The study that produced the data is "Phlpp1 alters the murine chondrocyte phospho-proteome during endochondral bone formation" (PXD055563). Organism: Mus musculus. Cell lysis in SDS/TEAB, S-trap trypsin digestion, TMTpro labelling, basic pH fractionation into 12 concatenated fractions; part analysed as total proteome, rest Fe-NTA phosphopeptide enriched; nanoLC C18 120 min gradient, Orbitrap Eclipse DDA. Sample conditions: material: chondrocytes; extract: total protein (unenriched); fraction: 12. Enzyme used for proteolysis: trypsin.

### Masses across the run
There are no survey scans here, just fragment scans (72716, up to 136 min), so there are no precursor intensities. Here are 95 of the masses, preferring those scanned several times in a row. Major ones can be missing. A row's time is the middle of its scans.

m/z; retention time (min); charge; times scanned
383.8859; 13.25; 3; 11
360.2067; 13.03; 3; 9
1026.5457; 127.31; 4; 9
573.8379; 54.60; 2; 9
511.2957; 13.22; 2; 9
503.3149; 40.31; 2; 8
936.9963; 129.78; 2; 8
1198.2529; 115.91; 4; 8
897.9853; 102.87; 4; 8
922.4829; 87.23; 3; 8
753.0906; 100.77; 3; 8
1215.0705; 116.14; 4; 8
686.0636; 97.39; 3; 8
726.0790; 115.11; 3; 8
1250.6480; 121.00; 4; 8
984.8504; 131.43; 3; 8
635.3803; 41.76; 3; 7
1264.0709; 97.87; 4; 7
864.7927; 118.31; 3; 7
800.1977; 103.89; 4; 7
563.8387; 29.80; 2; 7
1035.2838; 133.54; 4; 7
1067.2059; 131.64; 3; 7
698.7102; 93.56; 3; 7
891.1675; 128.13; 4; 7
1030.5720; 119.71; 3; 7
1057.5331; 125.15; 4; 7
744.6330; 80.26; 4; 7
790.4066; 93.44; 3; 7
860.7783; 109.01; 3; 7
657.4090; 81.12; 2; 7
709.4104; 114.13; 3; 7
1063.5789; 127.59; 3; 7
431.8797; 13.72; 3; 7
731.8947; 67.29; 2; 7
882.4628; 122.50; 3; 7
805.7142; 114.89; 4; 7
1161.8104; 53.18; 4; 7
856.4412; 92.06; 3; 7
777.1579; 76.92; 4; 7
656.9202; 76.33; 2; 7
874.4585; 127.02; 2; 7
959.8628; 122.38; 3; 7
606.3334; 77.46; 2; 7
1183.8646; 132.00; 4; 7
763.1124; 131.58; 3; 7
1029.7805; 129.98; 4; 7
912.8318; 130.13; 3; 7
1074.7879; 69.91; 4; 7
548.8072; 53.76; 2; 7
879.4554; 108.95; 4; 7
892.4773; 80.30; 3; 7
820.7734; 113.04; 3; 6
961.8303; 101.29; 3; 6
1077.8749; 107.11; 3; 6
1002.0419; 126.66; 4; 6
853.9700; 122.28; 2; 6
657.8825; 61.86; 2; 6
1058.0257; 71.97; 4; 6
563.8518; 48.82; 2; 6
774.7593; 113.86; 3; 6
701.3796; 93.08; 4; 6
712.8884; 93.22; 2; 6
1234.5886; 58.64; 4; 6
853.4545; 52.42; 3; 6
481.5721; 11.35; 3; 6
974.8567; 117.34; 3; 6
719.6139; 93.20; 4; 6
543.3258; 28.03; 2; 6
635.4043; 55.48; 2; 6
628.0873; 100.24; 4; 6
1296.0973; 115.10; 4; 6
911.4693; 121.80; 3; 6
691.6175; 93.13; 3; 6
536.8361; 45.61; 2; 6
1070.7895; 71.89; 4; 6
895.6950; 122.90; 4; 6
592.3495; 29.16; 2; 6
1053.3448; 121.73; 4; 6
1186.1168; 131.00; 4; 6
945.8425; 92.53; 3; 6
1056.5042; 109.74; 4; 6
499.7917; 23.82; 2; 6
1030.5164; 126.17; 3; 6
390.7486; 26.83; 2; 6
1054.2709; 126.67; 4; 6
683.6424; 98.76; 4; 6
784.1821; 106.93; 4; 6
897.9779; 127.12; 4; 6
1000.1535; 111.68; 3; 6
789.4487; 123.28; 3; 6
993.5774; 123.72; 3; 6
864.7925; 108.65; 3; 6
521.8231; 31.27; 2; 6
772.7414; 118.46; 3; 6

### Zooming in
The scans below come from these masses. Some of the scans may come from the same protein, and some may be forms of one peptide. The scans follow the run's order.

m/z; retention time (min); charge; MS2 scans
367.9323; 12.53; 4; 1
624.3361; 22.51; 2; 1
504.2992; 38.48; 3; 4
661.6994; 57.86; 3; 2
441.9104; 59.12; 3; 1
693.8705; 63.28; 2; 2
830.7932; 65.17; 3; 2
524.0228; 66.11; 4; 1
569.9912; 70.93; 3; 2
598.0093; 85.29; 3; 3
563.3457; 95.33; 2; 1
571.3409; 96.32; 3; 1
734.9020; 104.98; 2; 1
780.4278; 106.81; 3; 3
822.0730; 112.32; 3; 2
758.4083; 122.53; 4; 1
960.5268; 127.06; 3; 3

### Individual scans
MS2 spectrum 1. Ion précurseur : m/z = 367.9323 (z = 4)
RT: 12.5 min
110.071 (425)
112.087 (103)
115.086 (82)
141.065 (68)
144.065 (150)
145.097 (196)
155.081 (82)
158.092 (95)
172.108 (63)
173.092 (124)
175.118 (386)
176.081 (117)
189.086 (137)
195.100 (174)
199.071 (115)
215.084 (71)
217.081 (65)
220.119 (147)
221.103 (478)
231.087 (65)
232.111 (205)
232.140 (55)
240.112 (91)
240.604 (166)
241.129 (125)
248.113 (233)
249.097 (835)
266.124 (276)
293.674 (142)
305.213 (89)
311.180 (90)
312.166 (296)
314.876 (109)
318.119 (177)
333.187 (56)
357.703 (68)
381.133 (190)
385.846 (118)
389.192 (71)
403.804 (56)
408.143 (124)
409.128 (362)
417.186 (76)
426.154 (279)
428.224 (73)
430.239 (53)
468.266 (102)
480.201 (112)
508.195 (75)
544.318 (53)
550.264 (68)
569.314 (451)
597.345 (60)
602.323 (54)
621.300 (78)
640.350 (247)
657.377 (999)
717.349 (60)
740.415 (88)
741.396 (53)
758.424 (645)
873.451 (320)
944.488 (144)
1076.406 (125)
Candidates, best first:
  QHC[+57.0215]VADTATRPGR, near certain
From: Prolyl 3-hydroxylase 3 (P3h3, Q8CG70)
Peak labels:
imm(H): 110.071
imm(R-NH3): 112.087
int. TA-CO: 145.097
int. PG: 155.081
y1-NH3: 158.092
int. TA: 173.092
y1: 175.118
int. DT-CO: 189.086
int. DT-H2O: 199.071
int. DT: 217.081
y2: 232.140
b2-H2O: 248.113
b2-NH3: 249.097
b2: 266.124
y5++: 293.674
y3-H2O: 311.180
y3-NH3: 312.166
b3-H2O: 408.143
b3-NH3: 409.128
b3: 426.154
y8-H2O++: 428.224
int. TATR: 430.239
y4-NH3: 468.266
b4-NH3: 508.195
y5-NH3: 569.314
y6-NH3: 640.350
y6: 657.377
y7-H2O: 740.415
y7-NH3: 741.396
y7: 758.424
y8: 873.451
y9: 944.488

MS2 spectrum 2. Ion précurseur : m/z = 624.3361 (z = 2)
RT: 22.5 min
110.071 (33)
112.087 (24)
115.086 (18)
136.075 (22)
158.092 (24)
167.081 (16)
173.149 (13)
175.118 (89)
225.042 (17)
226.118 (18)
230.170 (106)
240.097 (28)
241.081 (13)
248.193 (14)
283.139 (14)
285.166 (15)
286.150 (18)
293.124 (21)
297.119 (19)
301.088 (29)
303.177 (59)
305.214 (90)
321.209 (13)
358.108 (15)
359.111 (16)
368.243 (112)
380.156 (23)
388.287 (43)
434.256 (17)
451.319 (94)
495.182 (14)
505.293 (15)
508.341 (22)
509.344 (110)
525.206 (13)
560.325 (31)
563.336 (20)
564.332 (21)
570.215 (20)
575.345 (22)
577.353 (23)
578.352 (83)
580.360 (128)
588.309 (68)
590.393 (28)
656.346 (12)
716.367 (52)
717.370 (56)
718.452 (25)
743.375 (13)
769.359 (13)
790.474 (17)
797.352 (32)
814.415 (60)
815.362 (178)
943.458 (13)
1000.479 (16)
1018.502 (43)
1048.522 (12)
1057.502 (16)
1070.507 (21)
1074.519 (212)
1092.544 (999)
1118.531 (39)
Candidates, best first:
  [+304.2071]-EASPAGGAQR, very likely
From: Isoform 2 of Major facilitator superfamily domain-containing protein 6 (Mfsd6, Q8CBH5-2) (or a close relative)
Peak labels:
imm(R-NH3): 112.087
y1-NH3: 158.092
y1: 175.118
y2-H2O: 285.166
y2-NH3: 286.150
y2: 303.177
whole tag: 305.214
b1: 434.256
b2: 505.293
a3: 564.332
y7: 656.346
y8: 743.375
y9: 814.415

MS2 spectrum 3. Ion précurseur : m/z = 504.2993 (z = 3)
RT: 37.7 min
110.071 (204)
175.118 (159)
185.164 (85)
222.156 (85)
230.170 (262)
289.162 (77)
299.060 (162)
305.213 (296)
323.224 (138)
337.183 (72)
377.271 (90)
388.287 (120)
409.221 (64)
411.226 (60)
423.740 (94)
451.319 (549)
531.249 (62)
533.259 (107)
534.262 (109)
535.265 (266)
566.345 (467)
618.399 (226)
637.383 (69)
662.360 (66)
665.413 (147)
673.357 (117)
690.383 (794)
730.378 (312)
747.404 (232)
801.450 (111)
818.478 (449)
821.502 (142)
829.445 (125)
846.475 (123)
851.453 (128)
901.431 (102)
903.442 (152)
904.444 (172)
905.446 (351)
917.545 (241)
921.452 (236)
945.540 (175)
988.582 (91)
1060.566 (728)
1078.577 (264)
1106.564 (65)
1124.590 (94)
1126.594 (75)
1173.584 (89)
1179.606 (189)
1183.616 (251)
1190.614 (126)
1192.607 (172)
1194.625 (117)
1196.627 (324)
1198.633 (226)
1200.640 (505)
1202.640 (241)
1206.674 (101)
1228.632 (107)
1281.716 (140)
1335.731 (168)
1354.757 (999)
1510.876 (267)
Candidates, best first:
  [+304.2071]-RNN[+0.9840]GVVDK[+304.2071], very likely
  [+304.2071]-RN[+0.9840]NGVVDK[+304.2071], long shot
From: Bifunctional purine biosynthesis protein ATIC (Atic, Q9CWJ9)
Peak labels, taking the likeliest candidate:
whole tag: 305.213
b3-NH3++: 337.183
b5++: 423.740
y1: 451.319
y2: 566.345
y3: 665.413
b3-NH3: 673.357
b3: 690.383
b4-NH3: 730.378
b4: 747.404
a5: 818.478
y5: 821.502
b5-NH3: 829.445
b5: 846.475
a6: 917.545
b6: 945.540
b7: 1060.566
p: 1510.876

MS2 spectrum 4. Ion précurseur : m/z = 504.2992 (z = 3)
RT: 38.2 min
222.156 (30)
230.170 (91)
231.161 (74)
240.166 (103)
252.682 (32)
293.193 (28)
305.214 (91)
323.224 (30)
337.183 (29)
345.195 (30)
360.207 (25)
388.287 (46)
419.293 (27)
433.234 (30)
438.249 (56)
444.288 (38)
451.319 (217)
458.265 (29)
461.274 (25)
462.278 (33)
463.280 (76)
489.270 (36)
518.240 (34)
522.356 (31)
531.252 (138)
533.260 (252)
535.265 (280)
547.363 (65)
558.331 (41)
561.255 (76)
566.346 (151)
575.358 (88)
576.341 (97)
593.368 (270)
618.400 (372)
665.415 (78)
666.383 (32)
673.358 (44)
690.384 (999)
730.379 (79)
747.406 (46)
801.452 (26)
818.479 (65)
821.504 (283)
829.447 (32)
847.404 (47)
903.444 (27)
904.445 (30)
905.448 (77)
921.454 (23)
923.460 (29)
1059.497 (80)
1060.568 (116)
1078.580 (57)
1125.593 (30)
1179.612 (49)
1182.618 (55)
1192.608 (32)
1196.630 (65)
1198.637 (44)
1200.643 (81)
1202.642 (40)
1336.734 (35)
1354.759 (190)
The same precursor as scan 3. The peaks in common include scan 3's b3, b4, b7, y1, y2, y3 and y5.
Candidates, best first:
  [+304.2071]-RNN[+0.9840]GVVDK[+304.2071], near certain
From: Bifunctional purine biosynthesis protein ATIC (Atic, Q9CWJ9)
Peak labels:
b1++: 231.161
whole tag: 305.214
b3-NH3++: 337.183
y1: 451.319
a2: 547.363
b2-NH3: 558.331
y2: 566.346
b2: 575.358
y3: 665.415
b3-NH3: 673.358
b3: 690.384
b4-NH3: 730.379
b4: 747.406
y5: 821.504
b5-NH3: 829.447
b7: 1060.568

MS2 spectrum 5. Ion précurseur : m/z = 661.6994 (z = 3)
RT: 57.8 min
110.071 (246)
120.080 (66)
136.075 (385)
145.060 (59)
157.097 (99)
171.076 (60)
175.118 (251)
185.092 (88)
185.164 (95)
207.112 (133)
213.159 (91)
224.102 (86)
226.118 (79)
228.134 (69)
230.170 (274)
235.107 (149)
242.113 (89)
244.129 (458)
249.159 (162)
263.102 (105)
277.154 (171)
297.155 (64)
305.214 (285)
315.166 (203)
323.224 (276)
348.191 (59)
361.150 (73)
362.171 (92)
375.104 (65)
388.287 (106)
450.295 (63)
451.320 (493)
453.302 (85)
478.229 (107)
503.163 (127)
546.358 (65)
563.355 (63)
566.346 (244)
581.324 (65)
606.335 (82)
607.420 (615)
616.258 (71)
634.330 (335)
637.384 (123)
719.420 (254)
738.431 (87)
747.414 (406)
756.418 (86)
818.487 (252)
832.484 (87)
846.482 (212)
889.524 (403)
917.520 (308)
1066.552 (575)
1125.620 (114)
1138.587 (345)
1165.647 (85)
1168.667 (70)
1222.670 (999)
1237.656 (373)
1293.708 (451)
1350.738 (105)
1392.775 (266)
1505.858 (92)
Candidates, best first: unknown

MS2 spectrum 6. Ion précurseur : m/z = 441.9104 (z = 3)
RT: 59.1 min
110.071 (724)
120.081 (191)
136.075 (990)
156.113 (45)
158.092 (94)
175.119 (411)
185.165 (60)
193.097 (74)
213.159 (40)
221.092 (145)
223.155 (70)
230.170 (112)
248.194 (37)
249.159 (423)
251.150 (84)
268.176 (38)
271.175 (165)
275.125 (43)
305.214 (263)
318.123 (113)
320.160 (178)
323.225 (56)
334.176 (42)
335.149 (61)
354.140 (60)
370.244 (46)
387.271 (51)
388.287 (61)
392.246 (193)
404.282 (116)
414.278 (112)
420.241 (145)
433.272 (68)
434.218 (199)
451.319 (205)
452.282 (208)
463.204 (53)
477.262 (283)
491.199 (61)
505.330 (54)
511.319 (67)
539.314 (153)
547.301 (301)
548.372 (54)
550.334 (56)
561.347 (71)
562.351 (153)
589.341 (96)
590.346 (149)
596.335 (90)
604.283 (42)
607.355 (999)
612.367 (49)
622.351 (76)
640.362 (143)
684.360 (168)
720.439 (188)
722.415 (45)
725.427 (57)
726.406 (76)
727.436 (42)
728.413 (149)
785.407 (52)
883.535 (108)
Candidates, best first:
  [+304.2071]-SFTHLVC[+57.0215]R, near certain
From: Prolyl 3-hydroxylase 3 (P3h3, Q8CG70)
Peak labels:
imm(H): 110.071
imm(F): 120.081
y1-NH3: 158.092
y1: 175.119
whole tag: 305.214
y2-NH3: 318.123
y2: 335.149
b1: 392.246
y3: 434.218
a2: 511.319
b2: 539.314
y4: 547.301
a3: 612.367
b3-H2O: 622.351
b3: 640.362
y5: 684.360
y6: 785.407

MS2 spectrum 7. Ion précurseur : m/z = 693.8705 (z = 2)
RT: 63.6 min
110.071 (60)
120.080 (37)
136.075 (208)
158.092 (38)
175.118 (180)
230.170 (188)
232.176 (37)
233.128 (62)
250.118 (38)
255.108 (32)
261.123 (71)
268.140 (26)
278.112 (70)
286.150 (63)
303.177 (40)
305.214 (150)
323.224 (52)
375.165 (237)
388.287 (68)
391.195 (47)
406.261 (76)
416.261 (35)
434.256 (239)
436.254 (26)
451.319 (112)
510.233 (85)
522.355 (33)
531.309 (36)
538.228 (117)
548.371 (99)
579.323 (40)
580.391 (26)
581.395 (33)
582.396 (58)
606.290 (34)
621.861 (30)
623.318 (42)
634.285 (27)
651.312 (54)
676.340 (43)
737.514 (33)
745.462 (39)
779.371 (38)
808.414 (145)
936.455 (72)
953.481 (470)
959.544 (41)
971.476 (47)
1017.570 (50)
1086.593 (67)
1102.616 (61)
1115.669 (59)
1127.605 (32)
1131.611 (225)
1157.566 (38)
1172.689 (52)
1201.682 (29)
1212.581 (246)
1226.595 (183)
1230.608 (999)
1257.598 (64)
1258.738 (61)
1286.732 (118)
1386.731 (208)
Candidates, best first:
  [+304.2071]-EPYNYLQR, near certain
From: Prolyl 3-hydroxylase 3 (P3h3, Q8CG70)
Peak labels:
imm(Y): 136.075
y1-NH3: 158.092
y1: 175.118
y2-NH3: 286.150
y2: 303.177
whole tag: 305.214
int. PYN: 375.165
int. NYL: 391.195
a1: 406.261
y3: 416.261
b1: 434.256
b2: 531.309
int. PYNY: 538.228
y4: 579.323
int. PYNYL: 651.312
y5-NH3: 676.340
int. PYNYLQ: 779.371
b4: 808.414
y7-NH3: 936.455
y7: 953.481
b5: 971.476
p: 1386.731

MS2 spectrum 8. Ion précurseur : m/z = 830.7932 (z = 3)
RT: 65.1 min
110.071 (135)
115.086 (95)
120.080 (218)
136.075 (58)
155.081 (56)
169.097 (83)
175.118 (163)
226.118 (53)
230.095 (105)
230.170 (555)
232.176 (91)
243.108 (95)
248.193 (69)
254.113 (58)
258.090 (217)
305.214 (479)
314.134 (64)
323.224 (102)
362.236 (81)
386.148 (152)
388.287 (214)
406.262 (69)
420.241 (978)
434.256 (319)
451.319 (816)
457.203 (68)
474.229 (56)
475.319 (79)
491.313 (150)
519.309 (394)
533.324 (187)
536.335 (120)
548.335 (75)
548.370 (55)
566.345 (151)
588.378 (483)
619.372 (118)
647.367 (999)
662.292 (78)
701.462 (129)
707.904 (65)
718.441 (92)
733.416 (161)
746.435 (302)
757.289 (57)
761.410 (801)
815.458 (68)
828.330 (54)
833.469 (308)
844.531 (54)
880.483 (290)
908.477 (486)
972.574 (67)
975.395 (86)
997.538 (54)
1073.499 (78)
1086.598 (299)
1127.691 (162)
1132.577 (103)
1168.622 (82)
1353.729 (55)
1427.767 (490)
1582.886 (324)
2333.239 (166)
Candidates, best first:
  [+304.2071]-DVQNFPAATDEK[+304.2071]DK[+304.2071], near certain
From: Protein diaphanous homolog 1 (Diaph1, O08808)
Peak labels:
imm(F): 120.080
int. PA: 169.097
int. QN: 243.108
whole tag: 305.214
b1: 420.241
y1: 451.319
a2: 491.313
b2: 519.309
y2-H2O: 548.335
y2: 566.345
a3: 619.372
b3: 647.367
y7++: 707.904
a4: 733.416
b4: 761.410
a5: 880.483
b5: 908.477
y4: 1127.691
y9: 1582.886
Likely interfering peptide: [+304.2071]-EVNVSPC[+57.0215]PTDPC[+57.0215]QLHK[+304.2071], 3+, precursor 830.43. Ions: b2 533.324, y2 588.378, y3 701.462, b4 746.435, b5 833.469, y6 1086.598

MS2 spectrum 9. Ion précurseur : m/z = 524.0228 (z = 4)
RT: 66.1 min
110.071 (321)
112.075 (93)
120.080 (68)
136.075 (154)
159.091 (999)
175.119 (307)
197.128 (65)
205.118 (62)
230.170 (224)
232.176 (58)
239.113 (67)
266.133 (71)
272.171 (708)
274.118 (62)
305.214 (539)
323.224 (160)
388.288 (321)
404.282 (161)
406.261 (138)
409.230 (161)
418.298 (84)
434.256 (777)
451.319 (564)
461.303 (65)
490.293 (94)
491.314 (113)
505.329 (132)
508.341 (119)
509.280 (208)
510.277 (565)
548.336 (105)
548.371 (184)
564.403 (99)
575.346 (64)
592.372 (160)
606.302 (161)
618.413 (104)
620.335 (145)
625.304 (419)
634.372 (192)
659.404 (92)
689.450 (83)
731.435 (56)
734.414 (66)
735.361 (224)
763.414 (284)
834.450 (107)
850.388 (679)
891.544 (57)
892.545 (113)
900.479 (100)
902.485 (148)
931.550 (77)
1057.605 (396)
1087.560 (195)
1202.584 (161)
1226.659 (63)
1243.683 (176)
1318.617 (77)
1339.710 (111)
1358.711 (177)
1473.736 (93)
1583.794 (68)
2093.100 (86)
Candidates, best first:
  [+304.2071]-EWDDWK[+304.2071]DTHPR, near certain
From: Immunoglobulin-binding protein 1b (Igbp1b, Q9QZ29) (or a close relative)
Peak labels:
imm(H): 110.071
imm(W): 159.091
y1: 175.119
y3++: 205.118
int. TH: 239.113
y2: 272.171
whole tag: 305.214
a1: 406.261
y3: 409.230
b1: 434.256
y4: 510.277
int. K[+304.2071]D: 548.336
b2: 620.335
y5: 625.304
int. DWK[+304.2071]: 734.414
b3: 735.361
b4: 850.388
y6: 1057.605
y7-NH3: 1226.659
y7: 1243.683
y8: 1358.711
y9: 1473.736
b7: 1583.794

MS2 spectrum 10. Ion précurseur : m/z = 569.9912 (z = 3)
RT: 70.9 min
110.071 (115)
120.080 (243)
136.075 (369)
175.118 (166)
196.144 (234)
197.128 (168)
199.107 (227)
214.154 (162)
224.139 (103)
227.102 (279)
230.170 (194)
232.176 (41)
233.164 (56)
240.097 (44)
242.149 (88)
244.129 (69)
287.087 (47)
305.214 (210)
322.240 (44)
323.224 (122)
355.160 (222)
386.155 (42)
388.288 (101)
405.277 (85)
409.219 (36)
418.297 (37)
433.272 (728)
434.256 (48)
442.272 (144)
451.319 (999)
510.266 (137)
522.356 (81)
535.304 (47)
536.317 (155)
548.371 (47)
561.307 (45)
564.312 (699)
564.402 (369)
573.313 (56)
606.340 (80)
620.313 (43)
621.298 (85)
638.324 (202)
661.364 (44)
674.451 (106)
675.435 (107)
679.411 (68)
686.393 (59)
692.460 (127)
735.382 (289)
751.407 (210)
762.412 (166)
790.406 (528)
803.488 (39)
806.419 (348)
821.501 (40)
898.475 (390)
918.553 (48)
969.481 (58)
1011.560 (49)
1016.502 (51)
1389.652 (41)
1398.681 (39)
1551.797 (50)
Candidates, best first:
  [+304.2071]-QMPEPEQLK[+304.2071], near certain
From: Protein diaphanous homolog 1 (Diaph1, O08808)
Peak labels:
whole tag: 305.214
int. PEQ: 355.160
a1: 405.277
b1: 433.272
y1: 451.319
a2: 536.317
b2: 564.312
y2: 564.402
b3: 661.364
y3-H2O: 674.451
y3-NH3: 675.435
y3: 692.460
a4: 762.412
b4: 790.406
y4-H2O: 803.488
y4: 821.501
y5: 918.553
b6: 1016.502

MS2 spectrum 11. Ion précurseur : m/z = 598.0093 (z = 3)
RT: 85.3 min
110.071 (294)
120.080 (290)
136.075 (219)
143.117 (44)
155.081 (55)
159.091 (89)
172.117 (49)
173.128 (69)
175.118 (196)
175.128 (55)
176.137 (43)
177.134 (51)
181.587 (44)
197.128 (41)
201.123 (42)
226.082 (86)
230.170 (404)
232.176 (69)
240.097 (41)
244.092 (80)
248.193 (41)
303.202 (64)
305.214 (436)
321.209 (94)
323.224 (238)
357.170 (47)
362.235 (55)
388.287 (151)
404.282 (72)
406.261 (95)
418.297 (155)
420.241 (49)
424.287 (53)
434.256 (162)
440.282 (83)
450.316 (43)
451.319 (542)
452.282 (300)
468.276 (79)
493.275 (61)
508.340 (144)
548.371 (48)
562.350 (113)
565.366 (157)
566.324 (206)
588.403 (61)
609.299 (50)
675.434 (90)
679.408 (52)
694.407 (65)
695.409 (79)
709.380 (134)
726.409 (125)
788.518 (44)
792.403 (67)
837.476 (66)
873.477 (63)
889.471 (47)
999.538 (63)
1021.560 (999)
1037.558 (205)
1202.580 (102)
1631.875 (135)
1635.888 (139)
Candidates, best first: unassigned

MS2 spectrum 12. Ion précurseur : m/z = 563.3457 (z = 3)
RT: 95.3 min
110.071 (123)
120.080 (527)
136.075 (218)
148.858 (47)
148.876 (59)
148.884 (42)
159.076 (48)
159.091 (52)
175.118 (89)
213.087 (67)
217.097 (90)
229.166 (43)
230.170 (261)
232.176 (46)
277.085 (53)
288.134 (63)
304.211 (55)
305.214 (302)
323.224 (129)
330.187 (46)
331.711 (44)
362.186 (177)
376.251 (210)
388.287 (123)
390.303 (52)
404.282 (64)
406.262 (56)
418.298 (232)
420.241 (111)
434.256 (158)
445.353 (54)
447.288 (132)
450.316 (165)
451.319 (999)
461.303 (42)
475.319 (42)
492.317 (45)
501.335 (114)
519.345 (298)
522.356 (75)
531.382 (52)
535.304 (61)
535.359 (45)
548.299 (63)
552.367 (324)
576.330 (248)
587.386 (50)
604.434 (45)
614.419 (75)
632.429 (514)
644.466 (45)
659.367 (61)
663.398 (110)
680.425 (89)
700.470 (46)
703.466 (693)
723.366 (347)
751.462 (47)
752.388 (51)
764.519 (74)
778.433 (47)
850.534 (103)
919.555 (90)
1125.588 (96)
Candidates, best first:
  [+304.2071]-LTLAFSAQTK[+304.2071], near certain
From: Protein diaphanous homolog 1 (Diaph1, O08808)
Peak labels:
imm(F): 120.080
int. SA: 159.076
whole tag: 305.214
y3-H2O++: 331.711
a1: 390.303
b1: 418.298
y1: 451.319
b2-H2O: 501.335
b2: 519.345
y2: 552.367
a3: 604.434
b3-H2O: 614.419
b3: 632.429
y3-NH3: 663.398
y3: 680.425
b4: 703.466
y4: 751.462
b5: 850.534
b6-H2O: 919.555

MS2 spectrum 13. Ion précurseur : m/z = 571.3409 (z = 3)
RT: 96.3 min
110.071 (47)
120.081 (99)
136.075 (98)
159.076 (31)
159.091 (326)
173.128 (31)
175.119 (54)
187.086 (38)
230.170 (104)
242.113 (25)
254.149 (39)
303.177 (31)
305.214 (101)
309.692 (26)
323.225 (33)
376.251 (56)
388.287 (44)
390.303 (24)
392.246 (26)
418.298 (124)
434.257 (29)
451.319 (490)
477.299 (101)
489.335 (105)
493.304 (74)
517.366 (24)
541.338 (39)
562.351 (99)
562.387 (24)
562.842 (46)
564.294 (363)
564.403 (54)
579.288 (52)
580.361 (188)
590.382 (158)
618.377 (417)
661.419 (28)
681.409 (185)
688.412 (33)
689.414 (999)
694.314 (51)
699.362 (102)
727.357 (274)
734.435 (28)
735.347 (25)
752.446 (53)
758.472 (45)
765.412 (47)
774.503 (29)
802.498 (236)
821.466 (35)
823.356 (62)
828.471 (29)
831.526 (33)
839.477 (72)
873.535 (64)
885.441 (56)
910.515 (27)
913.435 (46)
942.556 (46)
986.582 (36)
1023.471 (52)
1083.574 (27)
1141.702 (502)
Candidates, best first:
  [+304.2071]-LAEALASATEK[+304.2071], near certain
From: Tudor-interacting repair regulator protein (Nudt16l1, Q8VHN8)
Peak labels:
int. AS: 159.076
whole tag: 305.214
a1: 390.303
b1: 418.298
y1: 451.319
b2: 489.335
y2-H2O: 562.351
y2: 580.361
a3: 590.382
b3: 618.377
a4: 661.419
y3: 681.409
b4: 689.414
y4-H2O: 734.435
y4: 752.446
a5: 774.503
b5: 802.498
y5-H2O: 821.466
y5: 839.477
b6: 873.535
y6: 910.515
b7-H2O: 942.556

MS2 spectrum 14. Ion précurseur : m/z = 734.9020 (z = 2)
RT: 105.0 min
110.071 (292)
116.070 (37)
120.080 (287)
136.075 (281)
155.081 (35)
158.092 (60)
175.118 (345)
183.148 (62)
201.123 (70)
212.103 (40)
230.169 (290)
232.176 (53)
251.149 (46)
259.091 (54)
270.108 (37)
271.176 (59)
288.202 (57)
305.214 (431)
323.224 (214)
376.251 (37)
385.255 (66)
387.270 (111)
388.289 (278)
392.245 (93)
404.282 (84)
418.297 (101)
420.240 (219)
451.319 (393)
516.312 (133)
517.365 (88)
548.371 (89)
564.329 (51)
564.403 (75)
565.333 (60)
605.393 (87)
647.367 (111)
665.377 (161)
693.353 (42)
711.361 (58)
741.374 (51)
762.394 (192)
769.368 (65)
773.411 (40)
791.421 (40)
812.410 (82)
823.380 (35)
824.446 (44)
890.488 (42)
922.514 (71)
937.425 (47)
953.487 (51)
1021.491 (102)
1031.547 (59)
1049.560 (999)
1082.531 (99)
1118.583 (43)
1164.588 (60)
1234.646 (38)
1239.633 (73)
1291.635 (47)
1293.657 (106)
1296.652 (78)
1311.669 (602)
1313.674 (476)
Candidates, best first:
  [+304.2071]-N[+0.9840]GFSLEEVLR, near certain
From: CCAAT/enhancer-binding protein zeta (Cebpz, P53569)
Peak labels:
imm(F): 120.080
y1-NH3: 158.092
y1: 175.118
y2-NH3: 271.176
y2: 288.202
whole tag: 305.214
y3: 387.270
a1: 392.245
b1: 420.240
y4: 516.312
b4-H2O: 693.353
b4: 711.361
b5: 824.446
b6: 953.487
y9-H2O: 1031.547
y9: 1049.560
b7: 1082.531

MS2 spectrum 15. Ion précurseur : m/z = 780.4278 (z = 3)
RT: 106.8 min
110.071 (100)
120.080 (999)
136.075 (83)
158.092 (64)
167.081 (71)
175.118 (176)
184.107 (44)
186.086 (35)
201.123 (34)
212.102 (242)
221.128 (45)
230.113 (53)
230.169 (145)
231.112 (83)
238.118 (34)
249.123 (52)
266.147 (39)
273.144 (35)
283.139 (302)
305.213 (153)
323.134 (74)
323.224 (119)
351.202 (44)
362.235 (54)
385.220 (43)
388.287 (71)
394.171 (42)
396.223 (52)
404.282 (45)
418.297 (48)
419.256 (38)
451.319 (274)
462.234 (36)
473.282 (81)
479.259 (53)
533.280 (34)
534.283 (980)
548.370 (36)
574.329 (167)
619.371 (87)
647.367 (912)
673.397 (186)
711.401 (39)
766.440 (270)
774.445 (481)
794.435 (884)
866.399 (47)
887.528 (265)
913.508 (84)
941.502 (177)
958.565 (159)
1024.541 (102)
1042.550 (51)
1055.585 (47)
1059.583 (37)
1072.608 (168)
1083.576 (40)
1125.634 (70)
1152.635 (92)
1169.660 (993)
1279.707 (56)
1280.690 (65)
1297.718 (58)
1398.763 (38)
Candidates, best first:
  [+304.2071]-GGDLFFTQPNALTVTAQVR, near certain
From: Prolyl 3-hydroxylase 3 (P3h3, Q8CG70)
Peak labels:
imm(F): 120.080
y1-NH3: 158.092
y1: 175.118
int. PN-CO: 184.107
int. NA: 186.086
int. TV: 201.123
int. PN: 212.102
int. FT-CO: 221.128
int. TQ: 230.113
int. FT-H2O: 231.112
int. FT: 249.123
int. PNA: 283.139
whole tag: 305.213
b1: 362.235
y3-NH3: 385.220
int. PNAL: 396.223
b2: 419.256
y4: 473.282
b3: 534.283
y5: 574.329
a4: 619.371
b4: 647.367
y6: 673.397
a5: 766.440
y7: 774.445
b5: 794.435
y8: 887.528
a6: 913.508
b6: 941.502
y9: 958.565
b7-H2O: 1024.541
b7: 1042.550
y10-NH3: 1055.585
y10: 1072.608
y11-NH3: 1152.635
y11: 1169.660
y12-H2O: 1279.707
y12-NH3: 1280.690
y12: 1297.718
y13: 1398.763

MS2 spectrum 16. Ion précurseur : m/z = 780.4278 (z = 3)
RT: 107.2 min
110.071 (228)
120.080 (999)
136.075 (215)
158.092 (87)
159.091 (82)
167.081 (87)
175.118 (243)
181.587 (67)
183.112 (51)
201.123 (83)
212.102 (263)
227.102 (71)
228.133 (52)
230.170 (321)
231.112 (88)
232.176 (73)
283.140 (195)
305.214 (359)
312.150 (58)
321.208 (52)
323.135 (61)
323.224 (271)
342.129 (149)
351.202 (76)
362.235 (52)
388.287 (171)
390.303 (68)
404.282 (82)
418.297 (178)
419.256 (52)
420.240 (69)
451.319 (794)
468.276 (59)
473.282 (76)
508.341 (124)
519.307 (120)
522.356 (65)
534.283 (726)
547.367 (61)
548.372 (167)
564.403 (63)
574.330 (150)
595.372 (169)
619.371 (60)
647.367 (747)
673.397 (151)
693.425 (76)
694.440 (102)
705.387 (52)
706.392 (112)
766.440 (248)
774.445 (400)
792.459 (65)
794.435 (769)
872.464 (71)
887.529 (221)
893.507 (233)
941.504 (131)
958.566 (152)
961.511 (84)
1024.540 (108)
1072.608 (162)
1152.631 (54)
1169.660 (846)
The same precursor as scan 15 and at about the same time. Recurring here: that scan's y4, y5, y6, y7, y8, y9, y10 and y11.
Candidates, best first:
  [+304.2071]-GGDLFFTQPNALTVTAQVR, near certain
From: Prolyl 3-hydroxylase 3 (P3h3, Q8CG70)
Peak labels:
imm(F): 120.080
y1-NH3: 158.092
y1: 175.118
int. TV-H2O: 183.112
int. TV: 201.123
int. PN: 212.102
int. QV: 228.133
int. PNA: 283.140
whole tag: 305.214
b1: 362.235
b2: 419.256
y4: 473.282
b3: 534.283
y5: 574.330
a4: 619.371
b4: 647.367
y6: 673.397
a5: 766.440
y7: 774.445
b5: 794.435
y8: 887.529
b6: 941.504
y9: 958.566
b7-H2O: 1024.540
y10: 1072.608
y11-NH3: 1152.631
y11: 1169.660

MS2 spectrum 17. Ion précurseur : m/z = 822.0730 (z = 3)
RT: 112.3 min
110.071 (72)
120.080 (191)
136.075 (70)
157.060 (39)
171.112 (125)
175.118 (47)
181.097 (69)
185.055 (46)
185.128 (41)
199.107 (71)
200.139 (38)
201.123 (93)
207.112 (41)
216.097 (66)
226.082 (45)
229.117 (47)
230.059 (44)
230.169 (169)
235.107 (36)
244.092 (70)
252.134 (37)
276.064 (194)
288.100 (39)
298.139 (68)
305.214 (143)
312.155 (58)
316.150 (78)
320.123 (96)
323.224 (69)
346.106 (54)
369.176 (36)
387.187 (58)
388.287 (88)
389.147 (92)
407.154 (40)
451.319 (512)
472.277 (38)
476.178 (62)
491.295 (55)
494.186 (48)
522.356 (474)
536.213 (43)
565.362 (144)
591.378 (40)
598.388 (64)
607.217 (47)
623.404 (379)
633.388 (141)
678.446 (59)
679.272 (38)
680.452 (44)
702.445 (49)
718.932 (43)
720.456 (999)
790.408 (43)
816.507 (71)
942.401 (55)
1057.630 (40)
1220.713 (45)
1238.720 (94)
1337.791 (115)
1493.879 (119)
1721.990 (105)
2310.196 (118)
Candidates, best first:
  MSSFGDFVALSDIC[+57.0215]DVPTAK[+304.2071], very likely
From: Bifunctional purine biosynthesis protein ATIC (Atic, Q9CWJ9)
Peak labels:
imm(F): 120.080
int. VA: 171.112
int. PT-H2O: 181.097
int. AL: 185.128
int. PT: 199.107
int. LS: 201.123
int. SF-CO: 207.112
int. DI: 229.117
int. SF: 235.107
int. C[+57.0215]D: 276.064
b3-H2O: 288.100
int. LSD-H2O: 298.139
whole tag: 305.214
int. DVP: 312.155
int. LSD: 316.150
int. FGD: 320.123
int. ALSD: 387.187
int. DIC[+57.0215]: 389.147
int. SFGD: 407.154
y1: 451.319
int. SDIC[+57.0215]: 476.178
y2: 522.356
b6-H2O: 607.217
y3: 623.404
y4-H2O: 702.445
y4: 720.456
b9: 942.401

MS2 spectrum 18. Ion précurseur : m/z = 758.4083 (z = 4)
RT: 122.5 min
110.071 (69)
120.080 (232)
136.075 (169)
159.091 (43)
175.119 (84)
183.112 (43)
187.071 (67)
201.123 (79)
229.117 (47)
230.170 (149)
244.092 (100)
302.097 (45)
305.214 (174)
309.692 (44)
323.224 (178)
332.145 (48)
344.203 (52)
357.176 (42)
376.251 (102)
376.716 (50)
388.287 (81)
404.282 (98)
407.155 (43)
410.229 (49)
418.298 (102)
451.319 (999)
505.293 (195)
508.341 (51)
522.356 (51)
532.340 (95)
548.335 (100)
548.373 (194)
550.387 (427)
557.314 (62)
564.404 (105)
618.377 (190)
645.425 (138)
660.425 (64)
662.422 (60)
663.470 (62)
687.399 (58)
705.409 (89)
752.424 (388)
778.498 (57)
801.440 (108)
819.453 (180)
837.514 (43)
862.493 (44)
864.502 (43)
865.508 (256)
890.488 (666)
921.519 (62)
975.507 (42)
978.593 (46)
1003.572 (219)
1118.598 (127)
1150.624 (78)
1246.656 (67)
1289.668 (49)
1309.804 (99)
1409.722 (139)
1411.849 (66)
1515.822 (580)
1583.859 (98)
Candidates, best first:
  [+304.2071]-AEISNAIDQYVTGTIGEGEDLVK[+304.2071], near certain
From: Bifunctional purine biosynthesis protein ATIC (Atic, Q9CWJ9)
Peak labels:
imm(Y): 136.075
int. IS-H2O: 183.112
int. GE: 187.071
int. IS: 201.123
int. ID: 229.117
int. DQ: 244.092
int. GED: 302.097
whole tag: 305.214
int. IDQ: 357.176
b1: 376.251
int. DQY: 407.155
y1: 451.319
b2: 505.293
y2: 550.387
b3: 618.377
y3: 663.470
b4-H2O: 687.399
b4: 705.409
y4: 778.498
b5-H2O: 801.440
b5: 819.453
a6: 862.493
b6: 890.488
b7: 1003.572
b8: 1118.598
y8: 1150.624
b9: 1246.656
b10: 1409.722

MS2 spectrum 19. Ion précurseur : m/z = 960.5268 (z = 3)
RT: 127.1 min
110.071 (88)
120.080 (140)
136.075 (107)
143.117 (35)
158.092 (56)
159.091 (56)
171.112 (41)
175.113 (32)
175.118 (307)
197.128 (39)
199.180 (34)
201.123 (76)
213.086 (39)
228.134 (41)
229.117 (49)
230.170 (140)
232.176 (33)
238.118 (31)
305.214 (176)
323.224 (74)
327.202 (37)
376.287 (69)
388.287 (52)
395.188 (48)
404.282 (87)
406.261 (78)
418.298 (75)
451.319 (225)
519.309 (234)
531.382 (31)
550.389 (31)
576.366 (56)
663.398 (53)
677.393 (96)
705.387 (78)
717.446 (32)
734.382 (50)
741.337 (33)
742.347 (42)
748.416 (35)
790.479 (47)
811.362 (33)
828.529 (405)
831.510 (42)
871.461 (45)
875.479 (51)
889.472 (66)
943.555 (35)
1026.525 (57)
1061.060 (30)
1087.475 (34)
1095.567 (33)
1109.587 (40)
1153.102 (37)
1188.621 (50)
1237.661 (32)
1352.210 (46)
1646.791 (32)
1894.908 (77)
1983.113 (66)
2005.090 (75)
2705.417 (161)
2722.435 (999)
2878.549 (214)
Candidates, best first:
  [+304.2071]-TVASPDVTVEAAVEQIDIGGVTLLR plus a sodium ion in place of a proton (+21.982 Da), site not determined, toss-up
From: Bifunctional purine biosynthesis protein ATIC (Atic, Q9CWJ9), if the peptide is right
Peak labels:
y1-NH3: 158.092
y1: 175.118
int. IGG: 228.134
whole tag: 305.214
int. IGGV: 327.202
b1: 406.261
b3: 576.366
b4: 663.398
y8: 828.529
b6: 875.479
y9: 943.555
y24++: 1237.661
y19: 2005.090

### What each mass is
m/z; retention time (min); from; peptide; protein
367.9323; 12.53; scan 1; QHC[+57.0215]VADTATRPGR; P3h3
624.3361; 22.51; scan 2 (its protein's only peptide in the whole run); [+304.2071]-EASPAGGAQR; Mfsd6 (or a close relative) (rests on one peptide)
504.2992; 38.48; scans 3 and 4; [+304.2071]-RNN[+0.9840]GVVDK[+304.2071]; Atic
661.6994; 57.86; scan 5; unknown; -
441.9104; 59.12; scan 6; [+304.2071]-SFTHLVC[+57.0215]R; P3h3
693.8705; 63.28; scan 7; [+304.2071]-EPYNYLQR; P3h3
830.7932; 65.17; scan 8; [+304.2071]-DVQNFPAATDEK[+304.2071]DK[+304.2071]; Diaph1
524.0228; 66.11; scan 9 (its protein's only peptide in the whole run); [+304.2071]-EWDDWK[+304.2071]DTHPR; Igbp1b (or a close relative) (rests on one peptide)
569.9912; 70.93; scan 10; [+304.2071]-QMPEPEQLK[+304.2071]; Diaph1
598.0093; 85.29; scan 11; unknown; -
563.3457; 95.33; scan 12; [+304.2071]-LTLAFSAQTK[+304.2071]; Diaph1
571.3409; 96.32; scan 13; [+304.2071]-LAEALASATEK[+304.2071]; Nudt16l1
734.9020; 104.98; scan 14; [+304.2071]-N[+0.9840]GFSLEEVLR; Cebpz
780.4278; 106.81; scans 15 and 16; [+304.2071]-GGDLFFTQPNALTVTAQVR; P3h3
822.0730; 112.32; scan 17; MSSFGDFVALSDIC[+57.0215]DVPTAK[+304.2071]; Atic
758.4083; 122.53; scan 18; [+304.2071]-AEISNAIDQYVTGTIGEGEDLVK[+304.2071]; Atic
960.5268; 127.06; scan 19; [+304.2071]-TVASPDVTVEAAVEQIDIGGVTLLR, carrying a sodium ion in place of a proton (+21.982 Da) at an undetermined site (only a guess); Atic, if the peptide is right

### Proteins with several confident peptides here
- Scans 1, 6, 7, 15 and 16: 4 peptides of Prolyl 3-hydroxylase 3 (P3h3, Q8CG70). These scans cover residues 153-160, 291-303, 555-562 and 617-635 of its 732 residues.
- Scans 3, 4, 17 and 18: 3 peptides of Bifunctional purine biosynthesis protein ATIC (Atic, Q9CWJ9). These scans cover residues 312-331, 390-397 and 485-507 of its 592 residues. Scan 19 may belong here too.
- Scans 8, 10 and 12: 3 peptides of Protein diaphanous homolog 1 (Diaph1, O08808). These scans cover residues 798-807, 880-888 and 1055-1068 of its 1255 residues.